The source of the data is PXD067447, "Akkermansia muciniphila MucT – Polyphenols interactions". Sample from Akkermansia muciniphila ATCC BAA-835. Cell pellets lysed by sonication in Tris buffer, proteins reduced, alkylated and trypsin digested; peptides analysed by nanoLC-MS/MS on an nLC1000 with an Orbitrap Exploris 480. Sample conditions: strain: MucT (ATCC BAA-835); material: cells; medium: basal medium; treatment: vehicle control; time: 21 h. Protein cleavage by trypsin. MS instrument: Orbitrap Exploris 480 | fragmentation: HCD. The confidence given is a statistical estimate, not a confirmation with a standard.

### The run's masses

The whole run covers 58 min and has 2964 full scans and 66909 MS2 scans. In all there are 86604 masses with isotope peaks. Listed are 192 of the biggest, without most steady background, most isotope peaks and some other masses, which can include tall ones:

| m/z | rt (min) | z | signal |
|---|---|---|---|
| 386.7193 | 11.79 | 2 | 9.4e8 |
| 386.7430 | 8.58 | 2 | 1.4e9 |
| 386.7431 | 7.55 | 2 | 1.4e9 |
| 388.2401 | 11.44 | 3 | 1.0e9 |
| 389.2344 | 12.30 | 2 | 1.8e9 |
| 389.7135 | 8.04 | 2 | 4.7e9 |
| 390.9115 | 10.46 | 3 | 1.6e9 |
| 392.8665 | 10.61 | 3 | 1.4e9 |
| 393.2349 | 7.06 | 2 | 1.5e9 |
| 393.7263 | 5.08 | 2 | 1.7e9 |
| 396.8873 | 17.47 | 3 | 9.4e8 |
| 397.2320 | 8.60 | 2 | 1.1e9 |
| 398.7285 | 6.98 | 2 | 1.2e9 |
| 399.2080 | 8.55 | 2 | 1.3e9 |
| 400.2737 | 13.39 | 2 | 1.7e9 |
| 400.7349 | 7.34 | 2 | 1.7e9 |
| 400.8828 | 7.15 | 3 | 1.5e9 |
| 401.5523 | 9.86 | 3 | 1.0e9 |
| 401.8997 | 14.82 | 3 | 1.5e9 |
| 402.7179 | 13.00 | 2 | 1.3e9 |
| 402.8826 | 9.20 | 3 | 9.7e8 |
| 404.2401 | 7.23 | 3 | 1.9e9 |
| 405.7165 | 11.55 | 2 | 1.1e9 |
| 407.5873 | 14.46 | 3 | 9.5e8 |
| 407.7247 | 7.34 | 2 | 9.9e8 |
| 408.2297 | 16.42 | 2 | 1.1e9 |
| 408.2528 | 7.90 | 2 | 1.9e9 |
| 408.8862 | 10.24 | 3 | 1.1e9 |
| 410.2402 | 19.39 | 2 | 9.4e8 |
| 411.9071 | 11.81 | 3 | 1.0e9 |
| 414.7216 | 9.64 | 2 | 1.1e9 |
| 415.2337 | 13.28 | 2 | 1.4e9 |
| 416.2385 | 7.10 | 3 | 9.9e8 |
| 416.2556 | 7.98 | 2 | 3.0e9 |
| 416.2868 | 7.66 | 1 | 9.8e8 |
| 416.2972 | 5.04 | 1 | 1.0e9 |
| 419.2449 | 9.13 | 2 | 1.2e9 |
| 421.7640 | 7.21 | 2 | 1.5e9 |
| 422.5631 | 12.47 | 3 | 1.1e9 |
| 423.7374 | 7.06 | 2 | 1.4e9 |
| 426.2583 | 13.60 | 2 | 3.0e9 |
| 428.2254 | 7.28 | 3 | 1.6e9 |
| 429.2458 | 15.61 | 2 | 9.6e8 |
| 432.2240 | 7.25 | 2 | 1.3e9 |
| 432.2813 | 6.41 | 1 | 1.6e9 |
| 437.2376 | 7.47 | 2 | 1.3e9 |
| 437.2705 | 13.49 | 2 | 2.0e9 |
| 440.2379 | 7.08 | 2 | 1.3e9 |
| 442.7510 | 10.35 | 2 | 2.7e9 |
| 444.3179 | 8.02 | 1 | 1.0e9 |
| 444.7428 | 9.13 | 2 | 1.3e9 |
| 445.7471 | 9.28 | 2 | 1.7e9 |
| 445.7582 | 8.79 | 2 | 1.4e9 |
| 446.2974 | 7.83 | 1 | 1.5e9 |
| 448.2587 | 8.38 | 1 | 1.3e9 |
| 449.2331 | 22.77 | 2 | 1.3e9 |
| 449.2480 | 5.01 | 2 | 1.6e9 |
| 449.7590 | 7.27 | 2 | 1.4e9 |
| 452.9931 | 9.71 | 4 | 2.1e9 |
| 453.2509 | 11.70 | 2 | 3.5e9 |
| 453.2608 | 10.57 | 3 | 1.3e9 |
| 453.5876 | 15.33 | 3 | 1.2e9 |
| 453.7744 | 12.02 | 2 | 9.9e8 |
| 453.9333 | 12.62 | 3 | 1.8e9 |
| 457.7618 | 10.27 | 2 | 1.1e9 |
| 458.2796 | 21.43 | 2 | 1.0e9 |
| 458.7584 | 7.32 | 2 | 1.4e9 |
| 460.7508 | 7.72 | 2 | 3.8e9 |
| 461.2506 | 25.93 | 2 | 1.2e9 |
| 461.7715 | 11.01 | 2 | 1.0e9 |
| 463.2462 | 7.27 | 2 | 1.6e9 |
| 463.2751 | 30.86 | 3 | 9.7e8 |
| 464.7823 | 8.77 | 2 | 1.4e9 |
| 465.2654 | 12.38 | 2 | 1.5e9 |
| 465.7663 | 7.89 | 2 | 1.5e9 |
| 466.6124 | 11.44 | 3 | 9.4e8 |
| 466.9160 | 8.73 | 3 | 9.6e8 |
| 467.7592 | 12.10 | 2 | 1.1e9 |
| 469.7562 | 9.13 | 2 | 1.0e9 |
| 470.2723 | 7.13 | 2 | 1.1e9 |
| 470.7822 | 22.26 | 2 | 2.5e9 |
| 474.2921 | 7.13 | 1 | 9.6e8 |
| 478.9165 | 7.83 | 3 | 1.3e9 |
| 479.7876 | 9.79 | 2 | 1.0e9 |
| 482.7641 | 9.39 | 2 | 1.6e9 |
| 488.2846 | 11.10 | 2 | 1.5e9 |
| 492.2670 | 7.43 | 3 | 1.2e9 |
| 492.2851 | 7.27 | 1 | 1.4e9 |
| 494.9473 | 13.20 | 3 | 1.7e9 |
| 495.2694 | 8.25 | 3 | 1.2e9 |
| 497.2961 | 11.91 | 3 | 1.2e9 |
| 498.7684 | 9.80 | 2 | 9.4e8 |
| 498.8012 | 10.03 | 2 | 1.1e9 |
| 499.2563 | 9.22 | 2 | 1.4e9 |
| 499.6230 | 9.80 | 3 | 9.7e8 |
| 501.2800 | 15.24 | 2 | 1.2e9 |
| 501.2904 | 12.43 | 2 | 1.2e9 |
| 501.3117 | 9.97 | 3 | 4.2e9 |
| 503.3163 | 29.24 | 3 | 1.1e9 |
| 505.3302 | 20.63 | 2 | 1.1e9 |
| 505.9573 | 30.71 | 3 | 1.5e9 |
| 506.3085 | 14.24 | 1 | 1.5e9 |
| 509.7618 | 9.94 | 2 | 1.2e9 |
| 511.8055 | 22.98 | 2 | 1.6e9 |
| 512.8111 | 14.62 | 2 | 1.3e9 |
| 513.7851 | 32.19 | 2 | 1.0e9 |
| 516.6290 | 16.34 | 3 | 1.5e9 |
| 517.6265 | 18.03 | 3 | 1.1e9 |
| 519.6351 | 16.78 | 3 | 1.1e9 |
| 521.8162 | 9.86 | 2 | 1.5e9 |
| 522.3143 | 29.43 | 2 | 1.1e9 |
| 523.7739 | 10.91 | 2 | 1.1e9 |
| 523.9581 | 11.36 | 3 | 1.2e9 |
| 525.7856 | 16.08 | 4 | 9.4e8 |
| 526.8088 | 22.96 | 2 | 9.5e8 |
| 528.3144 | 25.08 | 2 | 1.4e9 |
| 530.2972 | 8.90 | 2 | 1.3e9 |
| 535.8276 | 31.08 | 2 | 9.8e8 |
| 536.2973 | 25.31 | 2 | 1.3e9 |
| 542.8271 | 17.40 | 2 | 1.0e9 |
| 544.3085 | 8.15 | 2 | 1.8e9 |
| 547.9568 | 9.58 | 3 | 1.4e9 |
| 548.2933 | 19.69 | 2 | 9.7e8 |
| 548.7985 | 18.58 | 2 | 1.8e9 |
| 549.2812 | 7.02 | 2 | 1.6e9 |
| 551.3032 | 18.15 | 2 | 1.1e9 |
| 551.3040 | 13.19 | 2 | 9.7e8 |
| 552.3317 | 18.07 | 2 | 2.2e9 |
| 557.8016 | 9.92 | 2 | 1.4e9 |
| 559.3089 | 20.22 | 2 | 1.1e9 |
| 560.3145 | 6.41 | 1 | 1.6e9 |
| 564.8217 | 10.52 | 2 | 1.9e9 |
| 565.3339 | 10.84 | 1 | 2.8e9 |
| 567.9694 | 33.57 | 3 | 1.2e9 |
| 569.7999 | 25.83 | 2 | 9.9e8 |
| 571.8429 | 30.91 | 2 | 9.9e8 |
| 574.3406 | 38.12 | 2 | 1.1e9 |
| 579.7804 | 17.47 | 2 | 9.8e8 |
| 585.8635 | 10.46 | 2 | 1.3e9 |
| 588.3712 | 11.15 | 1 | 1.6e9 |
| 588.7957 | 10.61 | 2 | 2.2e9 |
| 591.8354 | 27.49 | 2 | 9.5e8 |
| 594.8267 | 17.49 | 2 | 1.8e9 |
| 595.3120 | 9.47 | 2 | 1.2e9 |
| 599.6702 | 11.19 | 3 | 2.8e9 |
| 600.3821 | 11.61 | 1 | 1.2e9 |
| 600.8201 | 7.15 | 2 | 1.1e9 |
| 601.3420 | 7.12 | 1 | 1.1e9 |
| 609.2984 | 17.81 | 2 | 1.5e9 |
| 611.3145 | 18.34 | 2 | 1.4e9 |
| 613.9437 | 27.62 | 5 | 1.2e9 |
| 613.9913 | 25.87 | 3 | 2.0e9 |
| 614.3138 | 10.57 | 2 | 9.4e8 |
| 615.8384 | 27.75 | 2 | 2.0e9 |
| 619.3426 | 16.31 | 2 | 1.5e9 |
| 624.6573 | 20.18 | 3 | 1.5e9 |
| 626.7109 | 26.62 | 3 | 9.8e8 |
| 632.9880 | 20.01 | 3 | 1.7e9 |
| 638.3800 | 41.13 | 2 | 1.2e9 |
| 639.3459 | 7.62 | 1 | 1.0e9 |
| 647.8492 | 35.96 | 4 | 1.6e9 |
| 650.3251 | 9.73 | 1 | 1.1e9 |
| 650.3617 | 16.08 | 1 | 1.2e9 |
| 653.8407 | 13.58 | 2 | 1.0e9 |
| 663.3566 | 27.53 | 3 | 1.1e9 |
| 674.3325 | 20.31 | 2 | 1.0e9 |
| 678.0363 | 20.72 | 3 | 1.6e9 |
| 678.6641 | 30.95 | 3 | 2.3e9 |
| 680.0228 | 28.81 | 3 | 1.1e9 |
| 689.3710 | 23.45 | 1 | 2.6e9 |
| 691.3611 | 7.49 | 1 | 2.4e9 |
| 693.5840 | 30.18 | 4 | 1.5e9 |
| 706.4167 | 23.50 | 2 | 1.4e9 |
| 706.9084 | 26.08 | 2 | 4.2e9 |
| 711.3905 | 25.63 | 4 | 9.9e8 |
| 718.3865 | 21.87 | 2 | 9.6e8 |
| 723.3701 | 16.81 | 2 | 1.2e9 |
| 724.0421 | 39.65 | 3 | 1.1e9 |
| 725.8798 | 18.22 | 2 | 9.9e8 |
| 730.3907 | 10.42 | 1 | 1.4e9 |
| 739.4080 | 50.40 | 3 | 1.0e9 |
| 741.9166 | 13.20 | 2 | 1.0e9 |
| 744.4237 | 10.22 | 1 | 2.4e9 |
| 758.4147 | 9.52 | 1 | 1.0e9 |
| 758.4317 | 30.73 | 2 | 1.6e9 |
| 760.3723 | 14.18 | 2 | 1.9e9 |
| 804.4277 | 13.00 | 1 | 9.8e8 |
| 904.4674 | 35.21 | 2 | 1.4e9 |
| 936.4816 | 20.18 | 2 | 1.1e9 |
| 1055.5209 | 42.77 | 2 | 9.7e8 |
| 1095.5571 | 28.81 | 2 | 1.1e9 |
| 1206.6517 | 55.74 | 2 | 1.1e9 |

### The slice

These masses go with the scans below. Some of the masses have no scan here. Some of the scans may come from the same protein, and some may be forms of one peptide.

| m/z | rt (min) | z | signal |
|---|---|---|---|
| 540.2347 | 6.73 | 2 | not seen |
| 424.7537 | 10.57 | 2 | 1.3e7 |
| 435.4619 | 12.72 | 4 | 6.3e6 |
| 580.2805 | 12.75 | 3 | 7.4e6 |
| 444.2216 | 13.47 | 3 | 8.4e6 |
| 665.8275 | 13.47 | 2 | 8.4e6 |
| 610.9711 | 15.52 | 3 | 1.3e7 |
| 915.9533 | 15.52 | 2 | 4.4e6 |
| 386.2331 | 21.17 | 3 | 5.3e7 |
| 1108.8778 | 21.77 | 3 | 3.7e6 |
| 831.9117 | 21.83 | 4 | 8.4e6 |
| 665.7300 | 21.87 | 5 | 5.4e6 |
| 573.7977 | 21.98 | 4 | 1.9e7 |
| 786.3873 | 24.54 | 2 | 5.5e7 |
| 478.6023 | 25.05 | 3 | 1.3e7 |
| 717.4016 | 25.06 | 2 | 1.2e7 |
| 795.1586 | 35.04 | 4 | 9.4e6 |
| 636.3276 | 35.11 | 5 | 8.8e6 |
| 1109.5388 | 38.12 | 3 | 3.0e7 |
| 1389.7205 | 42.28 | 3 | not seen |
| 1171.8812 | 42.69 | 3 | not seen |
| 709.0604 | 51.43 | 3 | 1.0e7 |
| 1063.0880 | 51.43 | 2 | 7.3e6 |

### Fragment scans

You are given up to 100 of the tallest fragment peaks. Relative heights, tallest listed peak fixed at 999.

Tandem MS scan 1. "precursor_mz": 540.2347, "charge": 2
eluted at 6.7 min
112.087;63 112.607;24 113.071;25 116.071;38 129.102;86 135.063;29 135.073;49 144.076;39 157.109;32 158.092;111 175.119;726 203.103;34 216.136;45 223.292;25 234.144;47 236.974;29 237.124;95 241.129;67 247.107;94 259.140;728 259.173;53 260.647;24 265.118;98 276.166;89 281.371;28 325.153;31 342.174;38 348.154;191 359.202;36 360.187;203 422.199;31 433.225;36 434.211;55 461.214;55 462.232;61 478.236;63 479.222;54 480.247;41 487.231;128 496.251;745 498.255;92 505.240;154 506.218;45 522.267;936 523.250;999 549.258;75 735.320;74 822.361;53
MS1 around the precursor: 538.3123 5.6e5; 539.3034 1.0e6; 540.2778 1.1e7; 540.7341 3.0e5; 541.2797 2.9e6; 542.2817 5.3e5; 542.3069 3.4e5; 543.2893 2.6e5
Peak identities:
y1: 175.12
y4: 462.23
y5: 549.26
y7: 735.32
y8: 822.36
y1-H2O: 157.11
y1-NH3: 158.09
Imm-R-NH3: 112.09
ID: EGASGESGTER (99%)
Protein: ABC transporter related (Amuc_0963, B2UQR0)

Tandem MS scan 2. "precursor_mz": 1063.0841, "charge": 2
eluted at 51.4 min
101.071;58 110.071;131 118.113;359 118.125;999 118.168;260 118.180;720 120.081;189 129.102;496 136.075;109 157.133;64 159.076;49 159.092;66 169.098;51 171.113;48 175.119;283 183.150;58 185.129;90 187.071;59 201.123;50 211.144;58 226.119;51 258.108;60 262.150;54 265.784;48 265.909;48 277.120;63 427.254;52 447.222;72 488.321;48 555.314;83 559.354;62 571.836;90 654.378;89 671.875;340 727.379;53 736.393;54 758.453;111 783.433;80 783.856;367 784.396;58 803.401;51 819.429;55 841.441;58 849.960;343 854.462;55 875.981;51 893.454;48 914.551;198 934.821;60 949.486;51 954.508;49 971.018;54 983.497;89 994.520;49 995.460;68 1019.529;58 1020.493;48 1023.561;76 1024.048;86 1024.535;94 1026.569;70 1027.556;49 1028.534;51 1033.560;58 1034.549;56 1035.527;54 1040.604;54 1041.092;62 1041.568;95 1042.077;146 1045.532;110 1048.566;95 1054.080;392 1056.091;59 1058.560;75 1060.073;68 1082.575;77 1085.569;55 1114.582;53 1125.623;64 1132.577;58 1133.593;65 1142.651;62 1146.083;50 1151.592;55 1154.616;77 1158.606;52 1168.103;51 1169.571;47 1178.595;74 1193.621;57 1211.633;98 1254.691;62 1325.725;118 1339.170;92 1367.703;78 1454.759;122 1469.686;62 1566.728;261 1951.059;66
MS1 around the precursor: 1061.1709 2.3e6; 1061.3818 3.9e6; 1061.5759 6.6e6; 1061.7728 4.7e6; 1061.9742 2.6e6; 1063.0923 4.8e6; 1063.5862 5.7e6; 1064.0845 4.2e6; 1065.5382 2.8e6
Peak identities:
y1: 175.12
y2: 262.15
y4: 488.32
y5: 559.35
y7: 758.45
y8: 914.55
y10: 1142.65
y10++: 571.84
y12++: 671.88
y13++: 736.39
y15++: 849.96
y17++: 971.02
y18++: 1027.56
b2: 185.13
b4: 427.25
b5: 555.31
b6: 654.38
b7: 783.43
b8: 854.46
b9: 983.50
b10: 1082.58
b11: 1211.63
b12: 1367.70
b15++: 819.43
b16++: 875.98
b18: 1951.06
y9-NH3: 1026.57
y10-NH3: 1125.62
y11-NH3: 1254.69
y12-NH3: 1325.73
y13-NH3: 1454.76
y13-H2O++: 727.38
y15-NH3++: 841.44
b11-H2O: 1193.62
a2: 157.13
prec-H2O++: 1054.08
Imm-Q: 101.07
ID: ALLEQVEAEVERQAALLSR (99%)
Protein: Histidinol dehydrogenase (Amuc_1714, B2UMH6)

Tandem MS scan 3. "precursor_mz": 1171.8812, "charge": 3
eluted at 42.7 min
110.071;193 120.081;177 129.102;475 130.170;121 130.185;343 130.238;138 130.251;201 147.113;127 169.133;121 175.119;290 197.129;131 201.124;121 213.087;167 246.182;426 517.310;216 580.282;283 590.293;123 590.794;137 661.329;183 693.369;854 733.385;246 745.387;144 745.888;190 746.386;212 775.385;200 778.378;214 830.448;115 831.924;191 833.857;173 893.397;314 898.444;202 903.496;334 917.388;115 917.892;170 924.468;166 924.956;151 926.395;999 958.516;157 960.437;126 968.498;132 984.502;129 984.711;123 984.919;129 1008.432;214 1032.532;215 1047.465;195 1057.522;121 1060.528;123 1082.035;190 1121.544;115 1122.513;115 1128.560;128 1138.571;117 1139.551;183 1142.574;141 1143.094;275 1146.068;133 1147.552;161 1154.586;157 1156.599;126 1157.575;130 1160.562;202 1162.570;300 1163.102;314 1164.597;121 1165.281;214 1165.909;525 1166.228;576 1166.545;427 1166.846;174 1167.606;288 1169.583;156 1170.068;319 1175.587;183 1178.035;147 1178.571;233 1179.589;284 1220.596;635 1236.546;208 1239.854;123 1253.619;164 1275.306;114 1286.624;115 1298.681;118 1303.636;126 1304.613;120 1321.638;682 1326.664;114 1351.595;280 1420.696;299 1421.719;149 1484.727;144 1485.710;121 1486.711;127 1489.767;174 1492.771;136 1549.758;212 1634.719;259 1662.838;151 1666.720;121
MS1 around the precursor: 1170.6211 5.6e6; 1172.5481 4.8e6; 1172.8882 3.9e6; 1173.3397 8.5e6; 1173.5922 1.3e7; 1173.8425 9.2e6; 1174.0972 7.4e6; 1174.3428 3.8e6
Peak identities:
y1: 147.11
y2: 246.18
y4: 517.31
y6: 733.39
y8: 903.50
y9: 1032.53
y11: 1220.60
y12: 1321.64
y12++: 661.33
y13: 1420.70
y14: 1549.76
y14++: 775.39
y15: 1662.84
y15++: 831.92
y17++: 924.47
y20++: 1082.04
y21++: 1139.55
y23++: 1253.62
b6: 778.38
b7: 893.40
b8: 1008.43
b10: 1236.55
b14: 1666.72
b14++: 833.86
b16++: 926.40
b18++: 1047.47
b29++: 1634.72
y1-H2O: 129.10
y12-H2O: 1303.64
y12-NH3: 1304.61
b16-H2O++: 917.39
b16-NH3++: 917.89
Imm-F: 120.08
ID: C(pam)RFNSVDDLDDSIDNALEVTGMEGITDRDVK (70%) / anything else (30%)
Protein: ABC transporter related (Amuc_0963, B2UQR0), if the peptide is right

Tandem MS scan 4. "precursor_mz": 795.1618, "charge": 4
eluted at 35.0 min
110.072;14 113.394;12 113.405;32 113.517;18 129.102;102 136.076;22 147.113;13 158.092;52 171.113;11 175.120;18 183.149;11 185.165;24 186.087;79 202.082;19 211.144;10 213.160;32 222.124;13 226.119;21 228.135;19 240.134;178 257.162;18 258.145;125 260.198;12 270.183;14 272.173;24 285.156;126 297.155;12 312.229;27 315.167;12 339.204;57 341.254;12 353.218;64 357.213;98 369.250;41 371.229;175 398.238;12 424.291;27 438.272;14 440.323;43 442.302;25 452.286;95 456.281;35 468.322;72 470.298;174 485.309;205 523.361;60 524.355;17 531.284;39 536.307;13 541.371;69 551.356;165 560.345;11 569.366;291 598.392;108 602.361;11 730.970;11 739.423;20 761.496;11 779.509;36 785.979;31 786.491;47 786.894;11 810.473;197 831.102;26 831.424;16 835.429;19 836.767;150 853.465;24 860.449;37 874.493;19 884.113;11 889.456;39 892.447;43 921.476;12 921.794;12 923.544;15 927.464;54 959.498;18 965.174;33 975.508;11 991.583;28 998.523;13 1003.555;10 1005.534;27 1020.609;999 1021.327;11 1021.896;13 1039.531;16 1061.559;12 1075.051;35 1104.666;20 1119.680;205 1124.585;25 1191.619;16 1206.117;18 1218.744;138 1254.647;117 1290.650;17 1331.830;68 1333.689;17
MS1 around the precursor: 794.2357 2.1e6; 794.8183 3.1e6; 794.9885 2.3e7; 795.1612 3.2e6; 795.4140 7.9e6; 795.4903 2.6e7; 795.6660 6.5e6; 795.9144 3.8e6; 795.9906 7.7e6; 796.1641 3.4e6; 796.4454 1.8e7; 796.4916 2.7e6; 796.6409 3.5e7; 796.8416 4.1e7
Peak identities:
y1: 175.12
y5: 602.36
y6: 739.42
y7: 853.47
y9: 1061.56
y9++: 531.28
y18++: 1039.53
y19++: 1075.05
y20++: 1124.59
y21++: 1206.12
y22++: 1254.65
y22+++: 836.77
y23+++: 860.45
y24++: 1333.69
y24+++: 889.46
y25+++: 927.46
y26+++: 965.17
b2: 186.09
b3: 285.16
b4: 398.24
a2: 158.09
a3: 257.16
Imm-H: 110.07
Imm-Y: 136.08
ID: NAVLNSAPYVAEFARVEGLDAHNHSIQVR (99%)
Protein: Histidinol dehydrogenase (Amuc_1714, B2UMH6)
Further peaks fit a co-eluting peptide: EKIVVPIPDIPQLK (2+, m/z 794.99): y1 147.11, b2 258.15, y2 260.20, b3 371.23, b4 470.30, y4 485.31, b5 569.37, y5 598.39, b7 779.51, y7 810.47, b9 991.58, y9 1020.61, b10 1104.67, y10 1119.68, y11 1218.74, y12 1331.83

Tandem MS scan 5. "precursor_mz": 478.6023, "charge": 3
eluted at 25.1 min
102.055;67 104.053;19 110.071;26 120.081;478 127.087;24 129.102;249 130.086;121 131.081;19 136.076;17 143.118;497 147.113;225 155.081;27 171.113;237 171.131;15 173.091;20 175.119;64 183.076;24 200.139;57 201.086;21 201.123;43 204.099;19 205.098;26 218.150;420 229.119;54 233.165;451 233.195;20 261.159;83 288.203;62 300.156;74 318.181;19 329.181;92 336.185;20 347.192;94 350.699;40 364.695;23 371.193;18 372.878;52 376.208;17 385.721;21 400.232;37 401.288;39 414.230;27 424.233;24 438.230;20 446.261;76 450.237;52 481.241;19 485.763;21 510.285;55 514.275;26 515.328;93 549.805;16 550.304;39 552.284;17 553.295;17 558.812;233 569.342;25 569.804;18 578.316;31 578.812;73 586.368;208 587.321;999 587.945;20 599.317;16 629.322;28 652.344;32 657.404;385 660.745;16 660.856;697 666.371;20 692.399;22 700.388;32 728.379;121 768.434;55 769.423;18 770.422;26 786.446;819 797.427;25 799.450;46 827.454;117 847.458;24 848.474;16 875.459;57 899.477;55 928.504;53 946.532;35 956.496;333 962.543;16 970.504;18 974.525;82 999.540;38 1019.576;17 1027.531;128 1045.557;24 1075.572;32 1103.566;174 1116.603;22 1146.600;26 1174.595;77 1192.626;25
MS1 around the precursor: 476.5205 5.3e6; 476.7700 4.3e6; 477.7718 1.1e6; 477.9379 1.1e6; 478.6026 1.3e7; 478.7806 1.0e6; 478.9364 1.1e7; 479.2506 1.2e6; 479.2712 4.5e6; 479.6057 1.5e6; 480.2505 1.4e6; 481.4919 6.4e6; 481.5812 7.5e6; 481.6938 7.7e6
Peak identities:
y1: 147.11
y2: 218.15
y3: 347.19
y4: 446.26
y6: 692.40
y8: 962.54
y9++: 510.29
y10++: 558.81
y10+++: 372.88
y11++: 587.32
y12++: 660.86
b2: 261.16
b3: 318.18
y1-H2O: 129.10
y1-NH3: 130.09
y2-H2O: 200.14
y2-NH3: 201.12
y3-H2O: 329.18
y10-H2O++: 549.81
y11-H2O++: 578.32
y11-NH3++: 578.81
y12-NH3++: 652.34
b9-H2O++: 485.76
a2: 233.17
internal GP-CO: 127.09
internal GP: 155.08
internal EA-CO: 173.09
internal EA-H2O: 183.08
internal EA: 201.09
internal FG: 205.10
internal VE: 229.12
internal VEA: 300.16
Imm-E: 102.06
Imm-F: 120.08
ID: IFGPGNRFVVEAK (99%)
Protein: Histidinol dehydrogenase (Amuc_1714, B2UMH6)

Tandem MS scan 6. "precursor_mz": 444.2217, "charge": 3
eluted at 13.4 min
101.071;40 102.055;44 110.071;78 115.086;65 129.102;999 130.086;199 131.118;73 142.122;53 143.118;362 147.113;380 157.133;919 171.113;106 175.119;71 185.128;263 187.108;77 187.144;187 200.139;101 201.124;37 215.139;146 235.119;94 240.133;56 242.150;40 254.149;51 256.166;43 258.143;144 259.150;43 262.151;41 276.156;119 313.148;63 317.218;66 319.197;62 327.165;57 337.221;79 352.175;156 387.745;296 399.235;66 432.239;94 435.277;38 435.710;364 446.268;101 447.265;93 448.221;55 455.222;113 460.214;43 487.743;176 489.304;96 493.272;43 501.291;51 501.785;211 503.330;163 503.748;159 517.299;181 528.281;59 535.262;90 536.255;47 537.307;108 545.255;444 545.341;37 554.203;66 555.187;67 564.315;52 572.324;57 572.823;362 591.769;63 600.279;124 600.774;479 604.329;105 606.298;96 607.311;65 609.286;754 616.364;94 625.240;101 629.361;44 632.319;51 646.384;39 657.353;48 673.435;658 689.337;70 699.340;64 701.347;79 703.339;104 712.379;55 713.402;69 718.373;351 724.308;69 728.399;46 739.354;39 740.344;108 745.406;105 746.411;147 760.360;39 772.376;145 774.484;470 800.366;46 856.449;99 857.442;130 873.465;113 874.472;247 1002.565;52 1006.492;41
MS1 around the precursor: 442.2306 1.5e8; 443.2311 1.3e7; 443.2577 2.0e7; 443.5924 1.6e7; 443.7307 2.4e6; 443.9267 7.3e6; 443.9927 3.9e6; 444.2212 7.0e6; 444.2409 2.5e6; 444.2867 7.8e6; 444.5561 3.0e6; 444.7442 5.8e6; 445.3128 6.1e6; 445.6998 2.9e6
Peak identities:
y1: 175.12
y2: 262.15
y4: 535.26
y5: 632.32
y6: 689.34
y8++: 487.74
y9++: 545.26
y10++: 609.29
b2: 242.15
b6: 699.34
y7-H2O: 800.37
y9-H2O++: 536.26
y10-H2O++: 600.28
y10-NH3++: 600.77
b5-NH3++: 313.15
Imm-Q: 101.07
Imm-E: 102.06
ID: LQDREGPSWSR (99%)
Protein: ABC transporter related (Amuc_0963, B2UQR0)
Further peaks fit a co-eluting peptide: ALAAKQEVAGIEK (3+, m/z 443.26): y1 147.11, b2 185.13, b3 256.17, y2 276.16, y5 517.30, y6 616.36, y7 745.41, y8 873.47

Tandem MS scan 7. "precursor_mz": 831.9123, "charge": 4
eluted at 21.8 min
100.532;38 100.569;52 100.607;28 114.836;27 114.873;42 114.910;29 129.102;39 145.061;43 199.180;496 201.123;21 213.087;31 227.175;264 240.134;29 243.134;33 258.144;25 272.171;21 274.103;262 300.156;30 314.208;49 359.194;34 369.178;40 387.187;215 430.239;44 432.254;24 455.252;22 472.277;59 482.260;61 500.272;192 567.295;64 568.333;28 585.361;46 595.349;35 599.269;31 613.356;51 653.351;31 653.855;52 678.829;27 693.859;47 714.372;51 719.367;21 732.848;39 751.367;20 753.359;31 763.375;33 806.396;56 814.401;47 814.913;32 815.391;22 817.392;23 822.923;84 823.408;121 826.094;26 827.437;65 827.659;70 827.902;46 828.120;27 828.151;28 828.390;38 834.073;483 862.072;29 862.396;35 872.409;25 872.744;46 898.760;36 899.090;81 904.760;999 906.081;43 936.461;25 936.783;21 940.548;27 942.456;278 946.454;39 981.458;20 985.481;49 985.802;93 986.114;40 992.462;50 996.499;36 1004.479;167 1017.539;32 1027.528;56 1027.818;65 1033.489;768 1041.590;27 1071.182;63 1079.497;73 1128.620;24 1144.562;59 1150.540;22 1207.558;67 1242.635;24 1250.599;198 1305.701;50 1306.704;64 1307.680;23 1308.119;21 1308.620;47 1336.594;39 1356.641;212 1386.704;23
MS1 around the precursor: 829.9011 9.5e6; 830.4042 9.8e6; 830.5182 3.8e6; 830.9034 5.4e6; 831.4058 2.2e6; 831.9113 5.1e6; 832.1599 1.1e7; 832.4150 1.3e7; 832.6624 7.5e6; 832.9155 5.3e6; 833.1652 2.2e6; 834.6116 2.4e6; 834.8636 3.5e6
Peak identities:
y3: 432.25
y6: 719.37
y7: 806.40
y9: 992.46
y10: 1079.50
y11: 1150.54
y12: 1207.56
y13: 1336.59
y14++: 732.85
y19++: 981.46
y22++: 1144.56
y22+++: 763.38
y24++: 1250.60
y24+++: 834.07
y25++: 1308.12
y25+++: 872.41
y26++: 1356.64
y26+++: 904.76
y27+++: 942.46
y28+++: 985.48
y29+++: 1004.48
y30+++: 1033.49
y31+++: 1071.18
b2: 227.18
b3: 314.21
b5: 500.27
b6: 613.36
y1-H2O: 129.10
y2-H2O: 258.14
b5-H2O: 482.26
b6-H2O: 595.35
a2: 199.18
a5: 472.28
a6: 585.36
prec-NH3++++: 827.66
internal SG: 145.06
internal LS: 201.12
internal PD: 213.09
internal EL: 243.13
internal SGE: 274.10
internal GEL: 300.16
internal PAEA: 369.18
internal EKE: 387.19
y25+++ iso1: 872.74
y25++ iso1: 1308.62
ID: ILSGELPDPDAVRPAEAEKEGASGESGTEREK (99%)
Protein: ABC transporter related (Amuc_0963, B2UQR0)

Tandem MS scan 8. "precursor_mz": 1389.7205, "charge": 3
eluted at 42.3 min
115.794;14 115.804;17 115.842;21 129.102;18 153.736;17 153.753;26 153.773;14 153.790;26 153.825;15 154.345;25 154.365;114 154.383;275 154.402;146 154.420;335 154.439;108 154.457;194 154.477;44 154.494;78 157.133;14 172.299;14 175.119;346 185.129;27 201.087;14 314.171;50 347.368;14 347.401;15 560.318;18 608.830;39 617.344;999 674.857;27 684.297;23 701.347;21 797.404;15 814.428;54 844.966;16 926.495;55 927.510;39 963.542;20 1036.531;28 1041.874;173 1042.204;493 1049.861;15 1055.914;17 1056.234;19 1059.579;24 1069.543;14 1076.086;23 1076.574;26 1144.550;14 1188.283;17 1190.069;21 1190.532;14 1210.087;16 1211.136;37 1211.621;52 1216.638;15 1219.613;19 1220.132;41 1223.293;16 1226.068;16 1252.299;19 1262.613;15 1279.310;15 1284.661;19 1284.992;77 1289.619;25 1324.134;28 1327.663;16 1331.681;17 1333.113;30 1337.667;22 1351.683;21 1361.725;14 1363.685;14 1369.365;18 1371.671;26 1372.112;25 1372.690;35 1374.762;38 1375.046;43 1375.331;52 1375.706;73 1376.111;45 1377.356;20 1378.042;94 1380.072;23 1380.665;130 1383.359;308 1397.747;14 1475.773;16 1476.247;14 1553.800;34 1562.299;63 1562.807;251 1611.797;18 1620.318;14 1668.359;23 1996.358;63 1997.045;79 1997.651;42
Peak identities: no assignments
ID: unknown

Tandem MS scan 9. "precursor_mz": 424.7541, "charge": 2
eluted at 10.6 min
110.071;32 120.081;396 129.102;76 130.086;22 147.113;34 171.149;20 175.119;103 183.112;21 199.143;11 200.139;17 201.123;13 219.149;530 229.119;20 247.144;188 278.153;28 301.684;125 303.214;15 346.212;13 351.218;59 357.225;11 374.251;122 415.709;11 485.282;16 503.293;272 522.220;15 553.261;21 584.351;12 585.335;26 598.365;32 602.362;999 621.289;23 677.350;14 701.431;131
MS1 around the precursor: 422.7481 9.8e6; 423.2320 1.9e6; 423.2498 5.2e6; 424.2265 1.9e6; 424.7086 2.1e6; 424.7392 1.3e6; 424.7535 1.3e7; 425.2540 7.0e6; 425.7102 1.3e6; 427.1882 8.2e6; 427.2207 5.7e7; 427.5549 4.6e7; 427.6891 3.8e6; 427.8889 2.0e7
Peak identities:
y1: 175.12
y2: 303.21
y3: 374.25
y4: 503.29
y5: 602.36
y5++: 301.68
y6: 701.43
y6++: 351.22
b2: 247.14
b3: 346.21
y3-NH3: 357.23
y4-H2O: 485.28
y5-H2O: 584.35
y5-NH3: 585.34
a2: 219.15
internal VV-CO: 171.15
internal VV: 199.14
internal AK: 200.14
internal VE-CO: 201.12
internal VE: 229.12
Imm-F: 120.08
ID: FVVEAKR (99%)
Protein: Histidinol dehydrogenase (Amuc_1714, B2UMH6)

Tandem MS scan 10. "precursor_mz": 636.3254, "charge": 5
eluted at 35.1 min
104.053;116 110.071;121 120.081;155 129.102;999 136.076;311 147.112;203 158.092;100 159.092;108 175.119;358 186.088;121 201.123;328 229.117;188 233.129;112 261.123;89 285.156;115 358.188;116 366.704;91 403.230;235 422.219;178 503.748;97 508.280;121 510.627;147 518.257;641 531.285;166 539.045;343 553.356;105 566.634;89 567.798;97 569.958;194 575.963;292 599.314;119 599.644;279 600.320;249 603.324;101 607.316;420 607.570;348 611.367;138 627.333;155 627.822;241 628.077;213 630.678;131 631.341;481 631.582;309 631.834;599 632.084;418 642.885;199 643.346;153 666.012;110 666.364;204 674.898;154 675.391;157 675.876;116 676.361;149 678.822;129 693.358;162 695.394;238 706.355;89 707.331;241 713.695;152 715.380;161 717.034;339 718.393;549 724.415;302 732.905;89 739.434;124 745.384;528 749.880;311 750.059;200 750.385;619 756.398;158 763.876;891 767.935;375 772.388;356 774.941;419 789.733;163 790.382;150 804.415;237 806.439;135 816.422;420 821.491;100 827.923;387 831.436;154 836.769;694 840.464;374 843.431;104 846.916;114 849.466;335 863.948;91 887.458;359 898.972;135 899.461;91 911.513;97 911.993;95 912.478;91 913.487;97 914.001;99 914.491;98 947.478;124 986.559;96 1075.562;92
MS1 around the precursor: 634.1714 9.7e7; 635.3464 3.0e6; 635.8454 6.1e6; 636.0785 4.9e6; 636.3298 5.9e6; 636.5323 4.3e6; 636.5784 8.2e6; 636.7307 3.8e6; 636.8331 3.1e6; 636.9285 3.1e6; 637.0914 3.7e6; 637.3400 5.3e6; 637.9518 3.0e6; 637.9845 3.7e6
The same neutral mass as scan 4, in a different charge state and at about the same time. Shared peaks include scan 4's b2, b3, y1, y9++ and y22+++.
Peak identities:
y1: 175.12
y9++: 531.29
y18+++: 693.36
y19+++: 717.03
y20+++: 750.06
y21+++: 804.42
y22+++: 836.77
b2: 186.09
b3: 285.16
b6: 599.31
b8-NH3: 750.39
b16-NH3++: 843.43
a2: 158.09
Imm-H: 110.07
Imm-F: 120.08
Imm-Y: 136.08
ID: NAVLNSAPYVAEFARVEGLDAHNHSIQVR (90%)
Protein: Histidinol dehydrogenase (Amuc_1714, B2UMH6)

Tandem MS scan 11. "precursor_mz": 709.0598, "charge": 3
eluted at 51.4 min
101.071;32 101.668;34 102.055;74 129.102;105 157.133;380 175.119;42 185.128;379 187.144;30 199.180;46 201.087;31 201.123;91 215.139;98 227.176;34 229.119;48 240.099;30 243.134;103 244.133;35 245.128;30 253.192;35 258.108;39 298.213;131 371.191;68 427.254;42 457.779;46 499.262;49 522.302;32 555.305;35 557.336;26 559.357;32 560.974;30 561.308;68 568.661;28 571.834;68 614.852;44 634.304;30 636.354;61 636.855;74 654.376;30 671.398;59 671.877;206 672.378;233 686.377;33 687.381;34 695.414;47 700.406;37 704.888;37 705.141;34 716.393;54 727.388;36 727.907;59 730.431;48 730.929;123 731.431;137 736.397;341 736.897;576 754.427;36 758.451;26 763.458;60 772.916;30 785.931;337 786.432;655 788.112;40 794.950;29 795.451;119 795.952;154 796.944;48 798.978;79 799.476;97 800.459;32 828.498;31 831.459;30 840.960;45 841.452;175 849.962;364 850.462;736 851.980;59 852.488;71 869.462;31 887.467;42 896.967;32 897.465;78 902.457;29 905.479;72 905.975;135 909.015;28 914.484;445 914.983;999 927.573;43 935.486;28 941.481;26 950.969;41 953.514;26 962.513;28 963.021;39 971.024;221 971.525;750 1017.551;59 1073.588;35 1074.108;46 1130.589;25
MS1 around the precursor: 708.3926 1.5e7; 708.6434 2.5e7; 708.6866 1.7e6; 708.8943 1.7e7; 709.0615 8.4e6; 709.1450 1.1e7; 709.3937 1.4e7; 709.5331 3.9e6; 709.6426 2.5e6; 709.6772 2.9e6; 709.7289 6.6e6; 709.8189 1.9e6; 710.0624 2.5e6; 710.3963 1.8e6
Same neutral mass as scan 2, in a different charge state and at about the same time. Recurring here: that scan's y1, y5, y7, y10++, y12++, y13++, y15++ and y17++.
Peak identities:
y1: 175.12
y5: 559.36
y7: 758.45
y8++: 457.78
y9++: 522.30
y10++: 571.83
y11++: 636.35
y12++: 671.88
y13++: 736.40
y14++: 785.93
y15++: 849.96
y16++: 914.48
y17++: 971.02
b2: 185.13
b3: 298.21
b4: 427.25
b6: 654.38
y2-NH3: 245.13
y13-H2O++: 727.39
y15-H2O++: 840.96
y15-NH3++: 841.45
y16-H2O++: 905.48
y16-NH3++: 905.98
y17-NH3++: 962.51
a2: 157.13
internal LEQ: 371.19
Imm-Q: 101.07
Imm-E: 102.06
y11++ iso1: 636.86
y12++ iso1: 672.38
y13++ iso1: 736.90
y15++ iso1: 850.46
y17-NH3++ iso1: 963.02
ID: ALLEQVEAEVERQAALLSR (99%)
Protein: Histidinol dehydrogenase (Amuc_1714, B2UMH6)

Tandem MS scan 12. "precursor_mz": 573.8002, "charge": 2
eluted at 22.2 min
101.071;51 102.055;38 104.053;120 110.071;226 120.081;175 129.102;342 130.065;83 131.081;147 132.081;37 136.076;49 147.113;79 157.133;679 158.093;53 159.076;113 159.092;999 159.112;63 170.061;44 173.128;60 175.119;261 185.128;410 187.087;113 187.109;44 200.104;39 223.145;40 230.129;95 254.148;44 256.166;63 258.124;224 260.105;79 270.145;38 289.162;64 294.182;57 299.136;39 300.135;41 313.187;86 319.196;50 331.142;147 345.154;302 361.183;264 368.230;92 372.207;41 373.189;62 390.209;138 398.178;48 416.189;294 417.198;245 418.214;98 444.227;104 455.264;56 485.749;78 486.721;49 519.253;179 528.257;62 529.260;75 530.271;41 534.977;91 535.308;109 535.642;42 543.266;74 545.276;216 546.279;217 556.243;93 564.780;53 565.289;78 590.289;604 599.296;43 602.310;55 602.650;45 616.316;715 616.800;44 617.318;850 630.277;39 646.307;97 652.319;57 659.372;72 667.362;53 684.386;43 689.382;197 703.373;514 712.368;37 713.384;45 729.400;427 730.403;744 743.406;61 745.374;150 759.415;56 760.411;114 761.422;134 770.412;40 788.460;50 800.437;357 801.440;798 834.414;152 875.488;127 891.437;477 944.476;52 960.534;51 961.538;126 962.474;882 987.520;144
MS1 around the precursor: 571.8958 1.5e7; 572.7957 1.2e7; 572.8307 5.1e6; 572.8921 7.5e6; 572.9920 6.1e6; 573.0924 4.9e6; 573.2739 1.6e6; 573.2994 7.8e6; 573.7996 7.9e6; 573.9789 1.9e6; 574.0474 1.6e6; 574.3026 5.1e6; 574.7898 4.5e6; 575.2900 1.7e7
Peak identities:
y1: 175.12
y3: 289.16
y4: 390.21
y5: 519.25
y6: 590.29
y7: 703.37
y8: 834.41
y9: 891.44
y10: 962.47
b2: 185.13
b3: 256.17
b4: 313.19
b5: 444.23
y1-NH3: 158.09
a2: 157.13
prec-NH3++: 565.29
internal AGM: 260.11
internal IAGM: 373.19
Imm-E: 102.06
Imm-M: 104.05
ID: AIAGMIAETGGR (99%)
Protein: ABC transporter related (Amuc_0963, B2UQR0)
Further peaks fit a co-eluting peptide: SAWAIAQAGNR (2+, m/z 572.80): b2 159.08, b3 345.15, y5 545.28, y6 616.32, y7 729.40, y8 800.44

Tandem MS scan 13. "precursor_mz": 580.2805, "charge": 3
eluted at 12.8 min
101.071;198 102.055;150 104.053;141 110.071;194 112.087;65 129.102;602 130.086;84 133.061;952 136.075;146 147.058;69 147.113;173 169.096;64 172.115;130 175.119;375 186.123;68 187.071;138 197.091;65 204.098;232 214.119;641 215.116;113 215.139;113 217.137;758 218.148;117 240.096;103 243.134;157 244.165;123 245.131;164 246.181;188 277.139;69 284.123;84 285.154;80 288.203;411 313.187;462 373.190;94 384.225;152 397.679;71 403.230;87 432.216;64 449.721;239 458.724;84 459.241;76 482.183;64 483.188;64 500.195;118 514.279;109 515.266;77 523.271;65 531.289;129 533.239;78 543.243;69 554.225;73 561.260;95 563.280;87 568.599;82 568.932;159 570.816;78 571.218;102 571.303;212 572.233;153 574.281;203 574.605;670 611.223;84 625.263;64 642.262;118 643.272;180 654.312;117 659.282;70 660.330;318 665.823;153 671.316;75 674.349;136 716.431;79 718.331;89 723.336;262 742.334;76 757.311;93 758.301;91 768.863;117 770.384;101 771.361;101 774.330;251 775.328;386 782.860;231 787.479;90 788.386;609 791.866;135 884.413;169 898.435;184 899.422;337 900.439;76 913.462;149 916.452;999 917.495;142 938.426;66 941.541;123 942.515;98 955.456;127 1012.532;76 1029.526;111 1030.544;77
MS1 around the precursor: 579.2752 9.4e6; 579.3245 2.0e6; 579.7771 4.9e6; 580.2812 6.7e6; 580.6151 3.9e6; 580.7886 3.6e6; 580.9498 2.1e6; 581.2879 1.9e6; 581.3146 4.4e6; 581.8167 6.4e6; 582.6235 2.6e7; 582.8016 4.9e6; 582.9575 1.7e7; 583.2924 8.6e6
Peak identities:
y1: 175.12
y3: 432.22
y4: 561.26
y5: 674.35
y7: 917.50
y7++: 459.24
y10++: 665.82
y11++: 723.34
b5: 659.28
b8++: 533.24
b10++: 654.31
b11++: 718.33
b12++: 782.86
y4-H2O: 543.24
y7-NH3: 900.44
b2-NH3: 277.14
b5-NH3: 642.26
prec-H2O+++: 574.28
prec-NH3+++: 574.61
Imm-Q: 101.07
Imm-E: 102.06
Imm-H: 110.07
Imm-R-NH3: 112.09
Imm-Y: 136.08
ID: HRDSYYSRLEQER (99%)
Protein: ABC transporter related (Amuc_0963, B2UQR0)

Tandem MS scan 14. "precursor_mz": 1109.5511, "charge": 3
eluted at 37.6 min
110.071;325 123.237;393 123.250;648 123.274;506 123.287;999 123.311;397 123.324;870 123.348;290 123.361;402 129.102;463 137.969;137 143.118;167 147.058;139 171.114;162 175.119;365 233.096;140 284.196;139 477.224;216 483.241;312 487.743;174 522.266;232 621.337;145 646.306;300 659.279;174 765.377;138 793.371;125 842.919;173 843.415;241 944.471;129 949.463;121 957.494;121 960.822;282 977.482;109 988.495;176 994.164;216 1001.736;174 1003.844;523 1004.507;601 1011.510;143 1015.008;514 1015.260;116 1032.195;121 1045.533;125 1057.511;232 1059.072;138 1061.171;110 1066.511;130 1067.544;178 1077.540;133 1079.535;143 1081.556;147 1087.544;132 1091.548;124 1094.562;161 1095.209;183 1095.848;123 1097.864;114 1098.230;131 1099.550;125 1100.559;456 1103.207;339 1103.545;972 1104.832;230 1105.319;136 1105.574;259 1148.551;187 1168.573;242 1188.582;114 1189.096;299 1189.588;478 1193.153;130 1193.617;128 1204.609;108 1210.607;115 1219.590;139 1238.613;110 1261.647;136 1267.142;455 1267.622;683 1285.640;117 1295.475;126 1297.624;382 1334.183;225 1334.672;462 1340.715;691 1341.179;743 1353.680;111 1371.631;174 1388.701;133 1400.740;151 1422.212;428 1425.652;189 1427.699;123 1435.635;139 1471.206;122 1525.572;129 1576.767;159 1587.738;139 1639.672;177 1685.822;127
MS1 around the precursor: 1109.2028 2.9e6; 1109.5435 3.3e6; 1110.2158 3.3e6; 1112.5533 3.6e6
Peak identities:
y1: 175.12
y8++: 487.74
y17++: 1045.53
y20++: 1189.10
y21++: 1238.61
y22++: 1267.14
y24++: 1422.21
y25+++: 994.16
b2: 233.10
b4: 483.24
b5: 646.31
b6: 793.37
b8: 949.46
a6: 765.38
prec-H2O+++: 1103.21
prec-NH3+++: 1103.55
Imm-H: 110.07
y20++ iso1: 1189.59
ID: TMLHYFGVSSLEEIYPKLQDREGPSWSR at M+1 (90%)
Protein: ABC transporter related (Amuc_0963, B2UQR0)

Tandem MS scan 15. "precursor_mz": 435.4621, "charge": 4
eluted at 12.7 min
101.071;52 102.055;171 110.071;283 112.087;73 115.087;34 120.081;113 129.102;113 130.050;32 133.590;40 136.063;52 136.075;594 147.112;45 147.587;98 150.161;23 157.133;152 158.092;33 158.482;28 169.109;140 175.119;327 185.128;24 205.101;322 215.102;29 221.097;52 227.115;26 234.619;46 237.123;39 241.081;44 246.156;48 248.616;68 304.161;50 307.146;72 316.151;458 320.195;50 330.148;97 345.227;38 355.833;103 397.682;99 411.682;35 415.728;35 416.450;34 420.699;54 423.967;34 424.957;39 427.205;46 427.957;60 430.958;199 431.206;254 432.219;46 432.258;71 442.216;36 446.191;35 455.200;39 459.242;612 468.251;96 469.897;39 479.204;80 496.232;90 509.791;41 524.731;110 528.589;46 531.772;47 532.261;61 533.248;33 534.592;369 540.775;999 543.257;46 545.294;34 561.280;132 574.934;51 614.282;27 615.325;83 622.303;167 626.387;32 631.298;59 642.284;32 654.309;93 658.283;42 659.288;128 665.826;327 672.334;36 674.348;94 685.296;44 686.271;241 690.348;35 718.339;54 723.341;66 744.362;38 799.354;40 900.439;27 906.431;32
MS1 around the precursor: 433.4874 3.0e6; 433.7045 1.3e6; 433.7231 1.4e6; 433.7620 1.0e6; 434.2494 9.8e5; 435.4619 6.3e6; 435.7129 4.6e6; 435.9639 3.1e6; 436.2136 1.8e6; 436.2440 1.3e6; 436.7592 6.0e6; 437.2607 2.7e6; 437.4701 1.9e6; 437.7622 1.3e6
Same neutral mass as scan 13, in a different charge state and at about the same time. Recurring here: that scan's b10++, b11++, y1, y3, y5, y7++, y10++ and y11++.
Peak identities:
y1: 175.12
y2: 304.16
y3: 432.22
y5: 674.35
y6++: 415.73
y7++: 459.24
y8++: 540.78
y9++: 622.30
y10++: 665.83
y11++: 723.34
y12+++: 534.59
b2++: 147.59
b3++: 205.10
b4++: 248.62
b5: 659.29
b5++: 330.15
b6++: 411.68
b7++: 455.20
b8++: 533.25
b8+++: 355.83
b10++: 654.31
b11++: 718.34
y1-NH3: 158.09
y4-H2O: 543.26
y8-H2O++: 531.77
y8-NH3++: 532.26
b4-NH3: 479.20
b7-H2O++: 446.19
b8-NH3++: 524.73
a5: 631.30
prec-H2O++++: 430.96
prec-NH3++++: 431.21
Imm-Q: 101.07
Imm-E: 102.06
Imm-H: 110.07
Imm-R-NH3: 112.09
Imm-Y: 136.08
ID: HRDSYYSRLEQER (99%)
Protein: ABC transporter related (Amuc_0963, B2UQR0)

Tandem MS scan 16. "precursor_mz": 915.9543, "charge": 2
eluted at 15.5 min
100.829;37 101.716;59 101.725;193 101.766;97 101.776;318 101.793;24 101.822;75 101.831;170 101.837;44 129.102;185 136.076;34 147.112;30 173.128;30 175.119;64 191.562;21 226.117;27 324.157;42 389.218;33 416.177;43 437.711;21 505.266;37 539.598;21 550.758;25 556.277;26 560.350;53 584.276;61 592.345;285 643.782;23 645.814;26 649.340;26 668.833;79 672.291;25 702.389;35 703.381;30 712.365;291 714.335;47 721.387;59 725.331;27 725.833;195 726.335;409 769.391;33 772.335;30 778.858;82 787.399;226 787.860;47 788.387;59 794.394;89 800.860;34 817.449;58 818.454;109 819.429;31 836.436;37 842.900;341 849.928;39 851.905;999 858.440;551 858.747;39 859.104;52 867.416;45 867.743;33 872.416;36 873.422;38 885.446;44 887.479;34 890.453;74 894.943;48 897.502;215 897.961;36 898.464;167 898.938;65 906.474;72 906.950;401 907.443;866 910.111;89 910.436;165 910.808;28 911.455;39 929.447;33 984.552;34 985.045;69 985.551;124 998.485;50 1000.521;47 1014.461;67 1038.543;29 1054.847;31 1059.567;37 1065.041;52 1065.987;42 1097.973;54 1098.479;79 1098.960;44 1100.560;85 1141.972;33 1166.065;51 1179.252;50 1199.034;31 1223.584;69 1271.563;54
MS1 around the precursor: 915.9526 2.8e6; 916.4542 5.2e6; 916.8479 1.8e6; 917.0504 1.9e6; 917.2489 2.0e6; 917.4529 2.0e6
Peak identities:
y1: 147.11
y4: 560.35
y6: 817.45
y8: 1059.57
y13++: 858.44
b6: 772.34
b8: 1014.46
b10: 1271.56
b11++: 714.34
b12++: 778.86
b13++: 842.90
y1-H2O: 129.10
y13-NH3++: 849.93
b7-H2O: 867.42
prec-H2O++: 906.95
prec-NH3++: 907.44
Imm-Y: 136.08
ID: DSYYSRLEQEREKK (98%)
Protein: ABC transporter related (Amuc_0963, B2UQR0)

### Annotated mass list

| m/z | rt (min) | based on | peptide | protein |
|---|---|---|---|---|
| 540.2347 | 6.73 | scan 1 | EGASGESGTER | ABC transporter related (B2UQR0) |
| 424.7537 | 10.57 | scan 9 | FVVEAKR | Histidinol dehydrogenase (B2UMH6) |
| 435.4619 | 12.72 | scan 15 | HRDSYYSRLEQER | ABC transporter related (B2UQR0) |
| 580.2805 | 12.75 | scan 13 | HRDSYYSRLEQER | ABC transporter related (B2UQR0) |
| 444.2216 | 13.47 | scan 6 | LQDREGPSWSR | ABC transporter related (B2UQR0) |
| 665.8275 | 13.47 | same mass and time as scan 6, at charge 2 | LQDREGPSWSR | ABC transporter related (B2UQR0) |
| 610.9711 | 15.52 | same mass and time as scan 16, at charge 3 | DSYYSRLEQEREKK | ABC transporter related (B2UQR0) |
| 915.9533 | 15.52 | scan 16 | DSYYSRLEQEREKK | ABC transporter related (B2UQR0) |
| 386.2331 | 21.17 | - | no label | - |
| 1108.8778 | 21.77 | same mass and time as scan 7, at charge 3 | ILSGELPDPDAVRPAEAEKEGASGESGTEREK | ABC transporter related (B2UQR0) |
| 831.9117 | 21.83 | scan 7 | ILSGELPDPDAVRPAEAEKEGASGESGTEREK | ABC transporter related (B2UQR0) |
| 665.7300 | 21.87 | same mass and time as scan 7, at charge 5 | ILSGELPDPDAVRPAEAEKEGASGESGTEREK | ABC transporter related (B2UQR0) |
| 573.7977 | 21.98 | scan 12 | AIAGMIAETGGR | ABC transporter related (B2UQR0) |
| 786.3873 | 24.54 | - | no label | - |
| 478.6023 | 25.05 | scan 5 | IFGPGNRFVVEAK | Histidinol dehydrogenase (B2UMH6) |
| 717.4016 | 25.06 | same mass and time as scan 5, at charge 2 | IFGPGNRFVVEAK | Histidinol dehydrogenase (B2UMH6) |
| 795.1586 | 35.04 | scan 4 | NAVLNSAPYVAEFARVEGLDAHNHSIQVR | Histidinol dehydrogenase (B2UMH6) |
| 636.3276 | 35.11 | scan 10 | NAVLNSAPYVAEFARVEGLDAHNHSIQVR | Histidinol dehydrogenase (B2UMH6) |
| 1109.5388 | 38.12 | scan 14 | TMLHYFGVSSLEEIYPKLQDREGPSWSR at M+1 | ABC transporter related (B2UQR0) |
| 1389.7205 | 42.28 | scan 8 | no label | - |
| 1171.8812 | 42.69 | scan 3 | C(pam)RFNSVDDLDDSIDNALEVTGMEGITDRDVK (uncertain) | ABC transporter related (B2UQR0), if the peptide is right |
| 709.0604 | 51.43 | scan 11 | ALLEQVEAEVERQAALLSR | Histidinol dehydrogenase (B2UMH6) |
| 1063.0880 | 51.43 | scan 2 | ALLEQVEAEVERQAALLSR | Histidinol dehydrogenase (B2UMH6) |

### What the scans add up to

- Scans 1, 6, 7, 12, 13, 14, 15 and 16: 7 peptides of ABC transporter related (Amuc_0963, B2UQR0). These scans cover residues 50-61, 223-250 and 255-302 of its 590 residues. Scan 3 may belong here too.
- Scans 2, 4, 5, 9, 10 and 11: 4 peptides of Histidinol dehydrogenase (Amuc_1714, B2UMH6). These scans cover residues 208-221, 275-293 and 398-426 of its 432 residues.